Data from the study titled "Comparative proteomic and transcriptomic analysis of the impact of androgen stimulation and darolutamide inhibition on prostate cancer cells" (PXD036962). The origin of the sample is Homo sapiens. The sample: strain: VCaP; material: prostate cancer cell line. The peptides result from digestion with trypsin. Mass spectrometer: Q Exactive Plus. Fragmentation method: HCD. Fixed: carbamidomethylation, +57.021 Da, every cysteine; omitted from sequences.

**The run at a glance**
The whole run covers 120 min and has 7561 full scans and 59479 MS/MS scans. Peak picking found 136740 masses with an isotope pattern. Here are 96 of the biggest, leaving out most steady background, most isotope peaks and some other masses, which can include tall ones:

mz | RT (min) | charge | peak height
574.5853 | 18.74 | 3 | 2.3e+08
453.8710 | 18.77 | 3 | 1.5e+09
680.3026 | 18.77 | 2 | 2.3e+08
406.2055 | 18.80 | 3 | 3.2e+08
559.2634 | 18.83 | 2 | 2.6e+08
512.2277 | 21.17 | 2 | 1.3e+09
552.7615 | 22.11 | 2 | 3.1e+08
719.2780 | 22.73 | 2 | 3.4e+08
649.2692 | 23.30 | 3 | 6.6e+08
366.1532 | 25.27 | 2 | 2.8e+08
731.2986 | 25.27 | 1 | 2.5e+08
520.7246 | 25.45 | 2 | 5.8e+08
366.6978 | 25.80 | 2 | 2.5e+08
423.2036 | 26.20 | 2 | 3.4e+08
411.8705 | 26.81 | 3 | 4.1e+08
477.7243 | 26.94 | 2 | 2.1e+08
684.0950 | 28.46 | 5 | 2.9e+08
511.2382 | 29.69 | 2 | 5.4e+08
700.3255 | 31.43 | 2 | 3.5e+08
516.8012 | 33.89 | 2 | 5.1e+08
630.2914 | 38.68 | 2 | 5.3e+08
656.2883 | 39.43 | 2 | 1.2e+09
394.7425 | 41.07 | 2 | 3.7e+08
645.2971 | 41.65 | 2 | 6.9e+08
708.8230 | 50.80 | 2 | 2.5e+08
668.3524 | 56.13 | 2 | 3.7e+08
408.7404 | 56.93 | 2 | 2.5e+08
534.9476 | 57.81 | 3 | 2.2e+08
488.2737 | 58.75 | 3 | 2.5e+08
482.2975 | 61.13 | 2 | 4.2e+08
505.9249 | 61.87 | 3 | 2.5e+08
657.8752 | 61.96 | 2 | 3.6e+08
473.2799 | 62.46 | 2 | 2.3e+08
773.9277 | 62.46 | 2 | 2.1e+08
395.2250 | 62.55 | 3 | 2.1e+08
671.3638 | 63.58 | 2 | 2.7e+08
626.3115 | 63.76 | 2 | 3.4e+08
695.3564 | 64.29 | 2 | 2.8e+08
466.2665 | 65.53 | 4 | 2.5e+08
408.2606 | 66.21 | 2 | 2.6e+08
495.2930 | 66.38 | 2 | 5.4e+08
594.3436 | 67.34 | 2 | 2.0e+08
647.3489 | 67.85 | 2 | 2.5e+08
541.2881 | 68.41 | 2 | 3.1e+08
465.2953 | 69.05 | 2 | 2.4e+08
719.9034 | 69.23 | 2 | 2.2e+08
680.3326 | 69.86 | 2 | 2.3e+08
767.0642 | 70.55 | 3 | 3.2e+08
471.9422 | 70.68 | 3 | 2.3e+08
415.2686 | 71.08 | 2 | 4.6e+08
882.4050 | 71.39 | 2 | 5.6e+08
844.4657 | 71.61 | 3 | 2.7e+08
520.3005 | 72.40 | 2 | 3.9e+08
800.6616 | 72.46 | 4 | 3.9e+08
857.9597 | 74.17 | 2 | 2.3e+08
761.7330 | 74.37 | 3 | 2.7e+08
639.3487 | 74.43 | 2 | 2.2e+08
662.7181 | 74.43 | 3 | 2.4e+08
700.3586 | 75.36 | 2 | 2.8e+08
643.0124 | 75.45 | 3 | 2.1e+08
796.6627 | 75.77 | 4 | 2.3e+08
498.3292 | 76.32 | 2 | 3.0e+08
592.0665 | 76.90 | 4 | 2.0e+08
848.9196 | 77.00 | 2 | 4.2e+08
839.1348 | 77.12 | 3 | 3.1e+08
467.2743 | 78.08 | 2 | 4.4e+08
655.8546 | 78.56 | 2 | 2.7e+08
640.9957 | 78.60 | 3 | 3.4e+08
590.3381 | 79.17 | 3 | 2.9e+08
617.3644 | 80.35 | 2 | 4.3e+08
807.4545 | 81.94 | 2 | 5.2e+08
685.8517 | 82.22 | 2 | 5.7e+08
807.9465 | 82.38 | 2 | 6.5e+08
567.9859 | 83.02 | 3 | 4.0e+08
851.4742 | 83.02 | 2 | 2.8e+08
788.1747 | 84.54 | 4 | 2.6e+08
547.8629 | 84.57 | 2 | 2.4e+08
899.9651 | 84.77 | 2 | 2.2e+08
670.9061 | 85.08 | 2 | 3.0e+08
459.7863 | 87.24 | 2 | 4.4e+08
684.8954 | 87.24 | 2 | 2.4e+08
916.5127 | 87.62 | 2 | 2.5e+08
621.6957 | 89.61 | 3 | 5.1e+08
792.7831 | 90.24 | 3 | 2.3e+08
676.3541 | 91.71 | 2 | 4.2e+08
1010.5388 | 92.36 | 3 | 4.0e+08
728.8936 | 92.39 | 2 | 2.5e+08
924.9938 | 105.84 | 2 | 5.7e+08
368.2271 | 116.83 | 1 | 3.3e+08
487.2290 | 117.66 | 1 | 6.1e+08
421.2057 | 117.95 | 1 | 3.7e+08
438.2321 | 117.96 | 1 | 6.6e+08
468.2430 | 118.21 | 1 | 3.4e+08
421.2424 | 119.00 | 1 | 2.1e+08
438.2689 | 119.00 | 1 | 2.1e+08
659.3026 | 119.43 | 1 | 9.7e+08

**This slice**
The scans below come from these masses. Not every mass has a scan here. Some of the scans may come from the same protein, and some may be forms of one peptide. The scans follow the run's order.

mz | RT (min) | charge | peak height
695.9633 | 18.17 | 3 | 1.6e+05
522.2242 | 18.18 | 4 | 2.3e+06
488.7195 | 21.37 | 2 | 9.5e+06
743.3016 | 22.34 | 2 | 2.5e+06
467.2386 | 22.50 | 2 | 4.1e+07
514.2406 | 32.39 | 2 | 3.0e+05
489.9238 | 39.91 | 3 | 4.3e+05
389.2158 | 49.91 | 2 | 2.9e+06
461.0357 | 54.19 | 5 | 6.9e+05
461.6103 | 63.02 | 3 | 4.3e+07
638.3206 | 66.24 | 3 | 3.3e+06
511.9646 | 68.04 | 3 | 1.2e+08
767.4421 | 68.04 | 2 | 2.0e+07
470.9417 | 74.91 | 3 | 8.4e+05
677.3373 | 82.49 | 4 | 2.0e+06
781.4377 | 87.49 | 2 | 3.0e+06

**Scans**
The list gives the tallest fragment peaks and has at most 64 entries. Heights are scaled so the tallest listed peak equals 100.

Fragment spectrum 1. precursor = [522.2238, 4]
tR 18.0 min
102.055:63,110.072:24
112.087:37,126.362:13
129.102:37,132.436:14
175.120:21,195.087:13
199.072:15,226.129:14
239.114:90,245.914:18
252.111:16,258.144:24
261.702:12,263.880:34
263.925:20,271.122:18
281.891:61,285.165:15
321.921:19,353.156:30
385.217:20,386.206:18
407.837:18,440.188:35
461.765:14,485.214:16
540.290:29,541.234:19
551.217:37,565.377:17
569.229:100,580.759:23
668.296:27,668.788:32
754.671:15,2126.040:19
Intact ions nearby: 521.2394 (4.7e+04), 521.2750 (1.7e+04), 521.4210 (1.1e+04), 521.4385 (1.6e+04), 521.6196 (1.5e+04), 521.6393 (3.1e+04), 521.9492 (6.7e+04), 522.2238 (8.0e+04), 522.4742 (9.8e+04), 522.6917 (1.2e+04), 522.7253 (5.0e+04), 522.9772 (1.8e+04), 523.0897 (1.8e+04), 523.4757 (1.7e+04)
Marked peaks: 540.290 -> y4; 580.759 -> y9++; 239.114 -> b2; 353.156 -> b3; 440.188 -> b4; 569.229 -> b5; 668.296 -> b6; 129.102 -> y1-H2O; 258.144 -> y2-NH3; 385.217 -> y3-H2O; 386.206 -> y3-NH3; 551.217 -> b5-H2O; 541.234 -> a5; 252.111 -> internal HN; 102.055 -> E immonium; 110.072 -> H immonium
Likeliest peptide: THNSEVEEDDM[+15.9949]DKHQQK [0.90]
Protein: Protein jagged-1 (JAG1, P78504)

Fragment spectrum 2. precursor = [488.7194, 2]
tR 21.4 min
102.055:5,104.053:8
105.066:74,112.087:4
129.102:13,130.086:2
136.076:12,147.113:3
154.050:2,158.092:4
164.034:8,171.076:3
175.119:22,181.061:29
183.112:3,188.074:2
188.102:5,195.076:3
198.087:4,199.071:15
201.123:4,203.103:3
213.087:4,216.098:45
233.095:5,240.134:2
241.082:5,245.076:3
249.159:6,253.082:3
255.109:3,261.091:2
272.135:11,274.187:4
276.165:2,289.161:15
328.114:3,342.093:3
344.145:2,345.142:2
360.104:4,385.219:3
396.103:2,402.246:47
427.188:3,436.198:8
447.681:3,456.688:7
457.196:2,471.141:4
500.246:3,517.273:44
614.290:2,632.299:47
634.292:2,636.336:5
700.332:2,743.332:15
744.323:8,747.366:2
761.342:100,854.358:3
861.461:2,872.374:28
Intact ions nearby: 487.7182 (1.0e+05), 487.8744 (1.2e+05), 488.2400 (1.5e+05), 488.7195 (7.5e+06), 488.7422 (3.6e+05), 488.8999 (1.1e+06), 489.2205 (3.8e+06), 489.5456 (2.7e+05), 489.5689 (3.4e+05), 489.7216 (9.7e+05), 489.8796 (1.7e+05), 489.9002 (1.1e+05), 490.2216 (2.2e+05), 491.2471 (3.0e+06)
Marked peaks: 175.119 -> y1; 289.161 -> y2; 402.246 -> y3; 517.273 -> y4; 632.299 -> y5; 761.342 -> y6; 216.098 -> b2; 345.142 -> b3; 158.092 -> y1-NH3; 272.135 -> y2-NH3; 385.219 -> y3-NH3; 500.246 -> y4-NH3; 614.290 -> y5-H2O; 743.332 -> y6-H2O; 872.374 -> y7-NH3; 436.198 -> y7-H2O++; 198.087 -> b2-H2O; 199.071 -> b2-NH3; 328.114 -> b3-NH3; 188.102 -> a2; 245.076 -> internal ED; 342.093 -> internal EDD-H2O; 344.145 -> internal DDL; 360.104 -> internal EDD; 102.055 -> E immonium; 112.087 -> R-NH3 immonium
Likeliest peptide: SQEDDLNR [0.99]
Protein: Epidermal growth factor receptor substrate 15-like 1 (EPS15L1, Q9UBC2)

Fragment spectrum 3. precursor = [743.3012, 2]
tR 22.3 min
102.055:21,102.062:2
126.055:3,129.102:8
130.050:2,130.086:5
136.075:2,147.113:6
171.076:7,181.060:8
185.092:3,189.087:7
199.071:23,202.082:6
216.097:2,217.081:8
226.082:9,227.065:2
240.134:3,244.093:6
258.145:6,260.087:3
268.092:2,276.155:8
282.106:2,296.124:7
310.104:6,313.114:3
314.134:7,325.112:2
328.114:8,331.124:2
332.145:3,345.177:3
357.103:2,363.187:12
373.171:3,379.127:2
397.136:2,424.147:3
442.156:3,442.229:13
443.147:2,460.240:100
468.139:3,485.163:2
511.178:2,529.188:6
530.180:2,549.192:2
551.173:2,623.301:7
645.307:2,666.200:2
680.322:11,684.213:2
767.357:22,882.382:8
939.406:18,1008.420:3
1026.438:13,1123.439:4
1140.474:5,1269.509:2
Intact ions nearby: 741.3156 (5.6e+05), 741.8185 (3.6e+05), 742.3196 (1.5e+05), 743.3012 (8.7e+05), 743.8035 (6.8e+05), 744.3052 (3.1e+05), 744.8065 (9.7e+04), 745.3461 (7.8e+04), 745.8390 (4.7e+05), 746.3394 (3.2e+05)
Marked peaks: 147.113 -> y1; 276.155 -> y2; 363.187 -> y3; 460.240 -> y4; 623.301 -> y5; 680.322 -> y6; 767.357 -> y7; 882.382 -> y8; 939.406 -> y9; 1026.438 -> y10; 1140.474 -> y11; 1269.509 -> y12; 217.081 -> b2; 129.102 -> y1-H2O; 130.086 -> y1-NH3; 258.145 -> y2-H2O; 345.177 -> y3-H2O; 442.229 -> y4-H2O; 1008.420 -> y10-H2O; 199.071 -> b2-H2O; 328.114 -> b3-H2O; 442.156 -> b4-H2O; 529.188 -> b5-H2O; 102.055 -> a1; 189.087 -> a2; 185.092 -> internal PS; 202.082 -> internal NS; 216.097 -> internal EN-CO; 226.082 -> internal EN-H2O; 244.093 -> internal EN; 260.087 -> internal SGD; 296.124 -> internal PSE-H2O; 313.114 -> internal SEN-H2O; 314.134 -> internal PSE; 331.124 -> internal SEN; 136.075 -> Y immonium
Likeliest peptide: ESENSGDSGYPSEK [0.99]
Protein: Eukaryotic elongation factor 2 kinase (EEF2K, O00418)

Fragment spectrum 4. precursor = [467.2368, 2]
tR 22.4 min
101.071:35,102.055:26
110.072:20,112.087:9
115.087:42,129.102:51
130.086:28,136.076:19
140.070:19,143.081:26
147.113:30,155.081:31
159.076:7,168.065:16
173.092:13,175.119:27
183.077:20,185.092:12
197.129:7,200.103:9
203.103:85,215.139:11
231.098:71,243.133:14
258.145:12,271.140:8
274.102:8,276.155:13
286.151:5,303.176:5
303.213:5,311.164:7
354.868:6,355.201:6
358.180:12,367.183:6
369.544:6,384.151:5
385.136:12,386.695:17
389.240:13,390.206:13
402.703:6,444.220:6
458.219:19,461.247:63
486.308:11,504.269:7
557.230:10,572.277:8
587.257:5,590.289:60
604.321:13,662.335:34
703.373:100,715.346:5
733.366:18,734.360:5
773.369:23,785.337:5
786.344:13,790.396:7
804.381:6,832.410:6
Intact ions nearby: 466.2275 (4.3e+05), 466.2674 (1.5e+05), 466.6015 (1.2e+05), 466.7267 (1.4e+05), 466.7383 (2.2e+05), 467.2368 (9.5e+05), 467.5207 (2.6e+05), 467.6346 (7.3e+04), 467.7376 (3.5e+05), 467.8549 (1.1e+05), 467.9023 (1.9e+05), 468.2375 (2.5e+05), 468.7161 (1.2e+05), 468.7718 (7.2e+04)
Marked peaks: 175.119 -> y1; 303.176 -> y2; 390.206 -> y3; 461.247 -> y4; 590.289 -> y5; 703.373 -> y6; 832.410 -> y7; 231.098 -> b2; 286.151 -> y2-NH3; 444.220 -> y4-NH3; 572.277 -> y5-H2O; 203.103 -> a2; 101.071 -> Q immonium; 102.055 -> E immonium; 112.087 -> R-NH3 immonium
Likeliest peptide: TELEASQR [0.99]
Protein: Coiled-coil domain-containing protein 125 (CCDC125, Q86Z20)

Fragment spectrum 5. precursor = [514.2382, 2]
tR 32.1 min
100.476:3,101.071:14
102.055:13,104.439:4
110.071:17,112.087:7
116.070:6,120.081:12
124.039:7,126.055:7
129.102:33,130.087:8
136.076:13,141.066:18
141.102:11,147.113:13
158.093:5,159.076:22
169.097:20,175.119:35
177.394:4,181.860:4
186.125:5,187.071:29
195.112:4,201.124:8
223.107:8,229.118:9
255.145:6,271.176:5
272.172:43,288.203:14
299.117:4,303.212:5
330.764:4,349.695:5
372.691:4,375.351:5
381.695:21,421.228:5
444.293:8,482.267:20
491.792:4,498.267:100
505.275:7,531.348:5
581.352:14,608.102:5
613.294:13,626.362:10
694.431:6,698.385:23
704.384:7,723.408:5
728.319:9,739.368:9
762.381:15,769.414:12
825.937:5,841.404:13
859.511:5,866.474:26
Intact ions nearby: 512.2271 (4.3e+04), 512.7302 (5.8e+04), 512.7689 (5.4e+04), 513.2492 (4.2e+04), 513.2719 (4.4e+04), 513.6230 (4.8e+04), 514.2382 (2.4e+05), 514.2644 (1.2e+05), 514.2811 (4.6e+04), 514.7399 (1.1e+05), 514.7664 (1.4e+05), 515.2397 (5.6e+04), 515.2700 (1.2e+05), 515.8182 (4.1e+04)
Marked peaks: 175.119 -> y1; 272.172 -> y2; 498.267 -> y4; 613.294 -> y5; 728.319 -> y6; 841.404 -> y7; 187.071 -> b2; 158.093 -> y1-NH3; 255.145 -> y2-NH3; 159.076 -> a2; 102.055 -> E immonium; 112.087 -> R-NH3 immonium
Likeliest peptide: GELDDPEPR [0.99]
Protein: Eukaryotic elongation factor 2 kinase (EEF2K, O00418)

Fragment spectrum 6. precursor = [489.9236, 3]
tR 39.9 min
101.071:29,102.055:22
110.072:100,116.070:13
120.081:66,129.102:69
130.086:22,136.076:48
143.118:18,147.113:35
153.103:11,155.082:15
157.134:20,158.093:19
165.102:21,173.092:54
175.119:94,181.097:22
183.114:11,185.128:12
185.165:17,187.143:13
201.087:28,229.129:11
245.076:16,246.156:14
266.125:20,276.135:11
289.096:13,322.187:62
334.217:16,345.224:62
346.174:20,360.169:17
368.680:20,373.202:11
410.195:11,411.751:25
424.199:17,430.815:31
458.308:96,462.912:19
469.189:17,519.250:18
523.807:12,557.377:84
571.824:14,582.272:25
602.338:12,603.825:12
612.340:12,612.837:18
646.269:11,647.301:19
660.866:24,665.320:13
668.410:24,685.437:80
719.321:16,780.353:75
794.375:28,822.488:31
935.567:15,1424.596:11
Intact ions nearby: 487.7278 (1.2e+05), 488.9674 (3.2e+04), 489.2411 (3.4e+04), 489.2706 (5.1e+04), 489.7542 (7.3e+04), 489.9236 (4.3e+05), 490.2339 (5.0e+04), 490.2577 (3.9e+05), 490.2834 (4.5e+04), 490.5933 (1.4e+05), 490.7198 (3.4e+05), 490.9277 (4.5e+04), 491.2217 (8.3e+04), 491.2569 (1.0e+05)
Marked peaks: 175.119 -> y1; 246.156 -> y2; 345.224 -> y3; 458.308 -> y4; 557.377 -> y5; 685.437 -> y6; 822.488 -> y7; 411.751 -> y7++; 935.567 -> y8; 612.340 -> y10++; 660.866 -> y11++; 646.269 -> b5; 158.093 -> y1-NH3; 229.129 -> y2-NH3; 668.410 -> y6-NH3; 523.807 -> y9-NH3++; 603.825 -> y10-NH3++; 181.097 -> b2-CH4SO; 469.189 -> b4-CH4SO; 582.272 -> b5-CH4SO; 101.071 -> Q immonium; 110.072 -> H immonium; 612.837 -> y10++ 13C
Likeliest peptide: M[+15.9949]PCQLHQVIVAR [0.99]
Protein: Calpain-2 catalytic subunit (CAPN2, P17655)

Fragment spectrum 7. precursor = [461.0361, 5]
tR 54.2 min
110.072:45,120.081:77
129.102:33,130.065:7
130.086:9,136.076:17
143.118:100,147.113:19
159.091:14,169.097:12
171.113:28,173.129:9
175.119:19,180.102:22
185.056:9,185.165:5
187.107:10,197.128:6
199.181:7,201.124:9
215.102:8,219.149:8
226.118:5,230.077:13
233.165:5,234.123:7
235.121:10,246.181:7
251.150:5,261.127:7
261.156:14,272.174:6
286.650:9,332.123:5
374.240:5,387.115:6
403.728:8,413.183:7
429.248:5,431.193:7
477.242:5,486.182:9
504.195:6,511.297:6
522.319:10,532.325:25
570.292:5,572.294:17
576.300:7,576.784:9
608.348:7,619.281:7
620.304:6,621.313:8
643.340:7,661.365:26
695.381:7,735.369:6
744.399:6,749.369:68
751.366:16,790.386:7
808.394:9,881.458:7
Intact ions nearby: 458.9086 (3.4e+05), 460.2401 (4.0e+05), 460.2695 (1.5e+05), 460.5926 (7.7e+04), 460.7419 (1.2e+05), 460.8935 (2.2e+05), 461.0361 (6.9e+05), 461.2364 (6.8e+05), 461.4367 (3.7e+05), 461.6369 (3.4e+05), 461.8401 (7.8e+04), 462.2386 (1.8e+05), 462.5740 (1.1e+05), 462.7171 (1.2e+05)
Marked peaks: 147.113 -> y1; 261.156 -> y2; 374.240 -> y3; 511.297 -> y4; 608.348 -> y5; 695.381 -> y6; 881.458 -> y7; 576.300 -> y15+++; 215.102 -> b2; 129.102 -> y1-H2O; 130.086 -> y1-NH3; 187.107 -> a2; 110.072 -> H immonium; 120.081 -> F immonium; 159.091 -> W immonium
Likeliest peptide: VDNFVANHLATHTWSPHLNK [0.90]
Protein: Biorientation of chromosomes in cell division protein 1-like 1 (BOD1L1, Q8NFC6)

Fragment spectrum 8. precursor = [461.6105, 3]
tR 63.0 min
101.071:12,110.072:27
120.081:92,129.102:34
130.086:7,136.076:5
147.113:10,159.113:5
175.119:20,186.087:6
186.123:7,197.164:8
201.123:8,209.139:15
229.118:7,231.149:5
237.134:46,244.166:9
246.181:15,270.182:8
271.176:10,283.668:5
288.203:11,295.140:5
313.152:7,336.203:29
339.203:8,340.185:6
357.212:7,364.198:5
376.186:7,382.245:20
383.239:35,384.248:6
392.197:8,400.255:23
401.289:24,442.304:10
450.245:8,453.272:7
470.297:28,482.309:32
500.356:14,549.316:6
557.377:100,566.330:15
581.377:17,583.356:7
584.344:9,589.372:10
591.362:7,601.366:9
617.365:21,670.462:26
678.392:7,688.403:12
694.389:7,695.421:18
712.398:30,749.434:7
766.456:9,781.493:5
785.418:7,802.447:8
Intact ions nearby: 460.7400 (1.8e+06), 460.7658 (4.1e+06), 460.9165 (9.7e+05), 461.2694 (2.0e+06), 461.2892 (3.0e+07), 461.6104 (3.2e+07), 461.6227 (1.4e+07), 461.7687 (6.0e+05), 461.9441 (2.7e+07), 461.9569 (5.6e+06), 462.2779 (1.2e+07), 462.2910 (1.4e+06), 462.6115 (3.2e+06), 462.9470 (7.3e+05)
Marked peaks: 147.113 -> y1; 246.181 -> y2; 383.239 -> y3; 482.309 -> y4; 581.377 -> y5; 695.421 -> y6; 766.456 -> y7; 357.212 -> b3; 470.297 -> b4; 617.365 -> b5; 688.403 -> b6; 802.447 -> b7; 129.102 -> y1-H2O; 130.086 -> y1-NH3; 678.392 -> y6-NH3; 749.434 -> y7-NH3; 339.203 -> b3-H2O; 340.185 -> b3-NH3; 453.272 -> b4-NH3; 785.418 -> b7-NH3; 442.304 -> a4; 589.372 -> a5; 336.203 -> internal VVH; 376.186 -> internal DLF; 450.245 -> internal NVVH; 110.072 -> H immonium; 120.081 -> F immonium
Likeliest peptide: KLDLFANVVHVK [0.99]
Protein: Isocitrate dehydrogenase [NAD] subunit beta, mitochondrial (IDH3B, O43837)

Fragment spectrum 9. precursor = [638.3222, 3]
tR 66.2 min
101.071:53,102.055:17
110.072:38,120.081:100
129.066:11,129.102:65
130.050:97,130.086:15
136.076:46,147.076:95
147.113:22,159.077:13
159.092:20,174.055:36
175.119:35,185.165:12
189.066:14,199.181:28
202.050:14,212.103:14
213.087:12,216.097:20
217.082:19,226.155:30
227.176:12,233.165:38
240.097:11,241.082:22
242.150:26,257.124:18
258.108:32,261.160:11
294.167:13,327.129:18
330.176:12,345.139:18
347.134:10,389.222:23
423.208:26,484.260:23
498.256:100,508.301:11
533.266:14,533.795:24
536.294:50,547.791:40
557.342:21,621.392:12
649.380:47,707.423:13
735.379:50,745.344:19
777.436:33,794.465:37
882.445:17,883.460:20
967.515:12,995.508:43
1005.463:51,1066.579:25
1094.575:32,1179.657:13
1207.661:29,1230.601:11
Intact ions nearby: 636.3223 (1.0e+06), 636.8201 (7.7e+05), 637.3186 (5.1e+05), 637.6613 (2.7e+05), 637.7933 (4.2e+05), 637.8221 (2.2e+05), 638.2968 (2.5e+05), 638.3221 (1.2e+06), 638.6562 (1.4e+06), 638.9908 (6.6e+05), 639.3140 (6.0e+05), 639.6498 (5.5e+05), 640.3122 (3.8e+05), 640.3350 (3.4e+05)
Marked peaks: 147.076 -> y1; 294.167 -> b2; 423.208 -> b3; 536.294 -> b4; 649.380 -> b5; 777.436 -> b6; 389.222 -> b6++; 995.508 -> b7; 498.256 -> b7++; 1094.575 -> b8; 547.791 -> b8++; 1207.661 -> b9; 129.066 -> y1-H2O; 130.050 -> y1-NH3; 257.124 -> y2-H2O; 258.108 -> y2-NH3; 345.139 -> y3-NH3; 508.301 -> a4; 967.515 -> a7; 1066.579 -> a8; 1179.657 -> a9; 101.071 -> Q immonium; 102.055 -> E immonium; 110.072 -> H immonium; 159.092 -> W immonium
Likeliest peptide: RHEILQW[+31.9898]VLQTDSQQ [0.90]
Protein: Leucine-rich repeat-containing protein 59 (LRRC59, Q96AG4)

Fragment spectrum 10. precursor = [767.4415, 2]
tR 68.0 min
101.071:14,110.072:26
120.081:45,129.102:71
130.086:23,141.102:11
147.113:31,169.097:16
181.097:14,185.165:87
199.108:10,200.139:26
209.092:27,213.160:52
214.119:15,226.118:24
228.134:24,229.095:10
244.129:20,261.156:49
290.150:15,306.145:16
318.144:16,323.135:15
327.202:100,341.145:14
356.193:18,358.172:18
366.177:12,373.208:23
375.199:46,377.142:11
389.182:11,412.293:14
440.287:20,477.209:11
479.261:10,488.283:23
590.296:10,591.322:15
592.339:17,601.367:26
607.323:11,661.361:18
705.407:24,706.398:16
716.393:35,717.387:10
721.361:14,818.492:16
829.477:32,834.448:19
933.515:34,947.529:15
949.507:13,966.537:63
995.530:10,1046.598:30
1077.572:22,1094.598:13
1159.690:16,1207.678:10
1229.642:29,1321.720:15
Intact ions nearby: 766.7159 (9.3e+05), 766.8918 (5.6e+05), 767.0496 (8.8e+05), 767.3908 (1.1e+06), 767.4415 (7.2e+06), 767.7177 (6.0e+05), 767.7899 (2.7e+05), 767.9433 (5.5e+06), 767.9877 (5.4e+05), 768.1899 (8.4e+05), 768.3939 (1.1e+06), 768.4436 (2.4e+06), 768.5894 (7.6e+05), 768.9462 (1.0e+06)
Marked peaks: 147.113 -> y1; 261.156 -> y2; 375.199 -> y3; 488.283 -> y4; 601.367 -> y5; 716.393 -> y6; 829.477 -> y7; 966.537 -> y8; 1094.598 -> y9; 1207.678 -> y10; 1321.720 -> y11; 661.361 -> y11++; 213.160 -> b2; 327.202 -> b3; 440.287 -> b4; 705.407 -> b6; 818.492 -> b7; 933.515 -> b8; 1046.598 -> b9; 1159.690 -> b10; 129.102 -> y1-H2O; 130.086 -> y1-NH3; 244.129 -> y2-NH3; 358.172 -> y3-NH3; 949.507 -> y8-NH3; 1077.572 -> y9-NH3; 185.165 -> a2; 412.293 -> a4; 200.139 -> internal NL-CO; 214.119 -> internal VN; 228.134 -> internal NL; 229.095 -> internal NN; 356.193 -> internal NLQ; 366.177 -> internal HLD; 479.261 -> internal HLDL; 101.071 -> Q immonium; 110.072 -> H immonium
Likeliest peptide: LVNLQHLDLLNNK [0.99]
Protein: Leucine-rich repeat-containing protein 59 (LRRC59, Q96AG4)

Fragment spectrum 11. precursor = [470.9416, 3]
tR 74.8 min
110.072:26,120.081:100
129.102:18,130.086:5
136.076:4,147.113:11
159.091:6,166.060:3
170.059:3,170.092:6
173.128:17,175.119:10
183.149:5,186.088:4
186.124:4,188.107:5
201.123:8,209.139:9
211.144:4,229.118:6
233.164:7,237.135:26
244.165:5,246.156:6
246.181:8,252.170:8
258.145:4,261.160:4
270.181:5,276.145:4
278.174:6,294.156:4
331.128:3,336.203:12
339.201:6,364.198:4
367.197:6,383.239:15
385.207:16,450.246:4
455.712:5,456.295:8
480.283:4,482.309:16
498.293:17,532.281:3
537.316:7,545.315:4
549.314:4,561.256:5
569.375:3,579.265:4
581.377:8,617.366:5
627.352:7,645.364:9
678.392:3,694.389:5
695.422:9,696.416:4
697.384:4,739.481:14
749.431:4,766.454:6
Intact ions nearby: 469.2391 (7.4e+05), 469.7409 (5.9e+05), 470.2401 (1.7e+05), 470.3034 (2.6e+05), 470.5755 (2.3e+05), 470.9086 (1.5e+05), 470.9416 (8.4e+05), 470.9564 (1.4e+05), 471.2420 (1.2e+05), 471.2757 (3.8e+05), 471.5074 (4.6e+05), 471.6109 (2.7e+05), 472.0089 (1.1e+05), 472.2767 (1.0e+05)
Against scan 8, this peptide measures about 27.99 Da heavier. The peaks in common include scan 8's y1, y2, y3, y4, y5, y6 and y7. Moved by the same mass: that scan's b3 to 385.207, b4 to 498.293, b5 to 645.364.
Marked peaks: 147.113 -> y1; 246.181 -> y2; 383.239 -> y3; 482.309 -> y4; 581.377 -> y5; 695.422 -> y6; 766.454 -> y7; 270.181 -> b2; 385.207 -> b3; 498.293 -> b4; 645.364 -> b5; 130.086 -> y1-NH3; 678.392 -> y6-NH3; 749.431 -> y7-NH3; 252.170 -> b2-H2O; 367.197 -> b3-H2O; 480.283 -> b4-H2O; 627.352 -> b5-H2O; 129.102 -> a1; 617.366 -> a5; 186.088 -> internal AN; 201.123 -> internal LD-CO; 209.139 -> internal VH-CO; 229.118 -> internal LD; 233.164 -> internal LF-CO; 237.135 -> internal VH; 261.160 -> internal LF; 336.203 -> internal VVH; 450.246 -> internal NVVH; 110.072 -> H immonium; 120.081 -> F immonium
Likeliest peptide: [+27.9949]-KLDLFANVVHVK [0.80]
Protein: Isocitrate dehydrogenase [NAD] subunit beta, mitochondrial (IDH3B, O43837), if the peptide is right

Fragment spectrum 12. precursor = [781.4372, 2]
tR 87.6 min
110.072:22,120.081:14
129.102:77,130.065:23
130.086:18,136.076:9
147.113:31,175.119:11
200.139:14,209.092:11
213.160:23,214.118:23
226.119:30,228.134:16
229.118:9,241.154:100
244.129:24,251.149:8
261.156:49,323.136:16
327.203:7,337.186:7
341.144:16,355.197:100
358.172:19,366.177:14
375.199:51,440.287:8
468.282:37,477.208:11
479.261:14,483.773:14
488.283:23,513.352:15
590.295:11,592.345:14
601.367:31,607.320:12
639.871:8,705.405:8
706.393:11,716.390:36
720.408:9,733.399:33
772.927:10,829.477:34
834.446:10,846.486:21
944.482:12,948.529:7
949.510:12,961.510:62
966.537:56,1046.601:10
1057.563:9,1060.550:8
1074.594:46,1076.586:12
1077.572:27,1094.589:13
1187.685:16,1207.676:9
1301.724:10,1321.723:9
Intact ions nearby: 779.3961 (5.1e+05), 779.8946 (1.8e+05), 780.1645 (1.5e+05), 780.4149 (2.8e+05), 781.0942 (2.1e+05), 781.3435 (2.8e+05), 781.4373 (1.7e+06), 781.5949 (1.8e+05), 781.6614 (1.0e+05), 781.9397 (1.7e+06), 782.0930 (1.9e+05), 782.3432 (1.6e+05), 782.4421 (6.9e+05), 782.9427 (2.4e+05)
Compared with scan 10, this peptide measures about 27.99 Da heavier. Shared peaks include that scan's y4, y5, y6, y7, y8, y9, y10 and y11. Moved by the same mass: that scan's b2 to 241.154, b3 to 355.197, b4 to 468.282, b6 to 733.399, b7 to 846.486.
Marked peaks: 147.113 -> y1; 261.156 -> y2; 375.199 -> y3; 488.283 -> y4; 601.367 -> y5; 716.390 -> y6; 829.477 -> y7; 966.537 -> y8; 483.773 -> y8++; 1094.589 -> y9; 1207.676 -> y10; 1321.723 -> y11; 241.154 -> b2; 355.197 -> b3; 468.282 -> b4; 733.399 -> b6; 846.486 -> b7; 961.510 -> b8; 1074.594 -> b9; 1187.685 -> b10; 1301.724 -> b11; 129.102 -> y1-H2O; 130.086 -> y1-NH3; 244.129 -> y2-NH3; 358.172 -> y3-NH3; 948.529 -> y8-H2O; 949.510 -> y8-NH3; 1076.586 -> y9-H2O; 1077.572 -> y9-NH3; 337.186 -> b3-H2O; 944.482 -> b8-NH3; 1057.563 -> b9-NH3; 213.160 -> a2; 327.203 -> a3; 440.287 -> a4; 705.405 -> a6; 1046.601 -> a9; 772.927 -> parent-NH3++; 200.139 -> internal NL-CO; 214.118 -> internal VN; 228.134 -> internal NL; 229.118 -> internal LD; 251.149 -> internal HL; 366.177 -> internal HLD; 479.261 -> internal HLDL; 110.072 -> H immonium
Likeliest peptide: [+27.9949]-LVNLQHLDLLNNK [0.90]
Protein: Leucine-rich repeat-containing protein 59 (LRRC59, Q96AG4)

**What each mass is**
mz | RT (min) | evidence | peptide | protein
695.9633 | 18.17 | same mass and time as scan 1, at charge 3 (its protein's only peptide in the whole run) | THNSEVEEDDM[+15.9949]DKHQQK | JAG1 (rests on one peptide)
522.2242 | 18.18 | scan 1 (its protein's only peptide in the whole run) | THNSEVEEDDM[+15.9949]DKHQQK | JAG1 (rests on one peptide)
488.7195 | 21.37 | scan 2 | SQEDDLNR | EPS15L1
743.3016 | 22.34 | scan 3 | ESENSGDSGYPSEK | EEF2K
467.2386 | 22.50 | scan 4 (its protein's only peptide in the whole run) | TELEASQR | CCDC125 (rests on one peptide)
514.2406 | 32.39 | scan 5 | GELDDPEPR | EEF2K
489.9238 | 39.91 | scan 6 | M[+15.9949]PCQLHQVIVAR | CAPN2
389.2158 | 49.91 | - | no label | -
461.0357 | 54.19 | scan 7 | VDNFVANHLATHTWSPHLNK | BOD1L1
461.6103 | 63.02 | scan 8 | KLDLFANVVHVK | IDH3B
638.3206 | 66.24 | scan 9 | RHEILQW[+31.9898]VLQTDSQQ | LRRC59
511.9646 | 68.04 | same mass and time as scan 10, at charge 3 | LVNLQHLDLLNNK | LRRC59
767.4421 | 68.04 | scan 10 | LVNLQHLDLLNNK | LRRC59
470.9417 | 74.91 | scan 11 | [+27.9949]-KLDLFANVVHVK (uncertain) | IDH3B, if the peptide is right
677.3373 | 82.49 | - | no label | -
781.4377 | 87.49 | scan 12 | [+27.9949]-LVNLQHLDLLNNK | LRRC59

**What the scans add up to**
- Scans 3 and 5: 2 peptides of Eukaryotic elongation factor 2 kinase (EEF2K, O00418). These scans cover residues 434-447 and 449-457 of its 725 residues.
- Scans 9, 10 and 12: 2 peptides of Leucine-rich repeat-containing protein 59 (LRRC59, Q96AG4). These scans cover residues 84-96 and 293-307 of its 307 residues.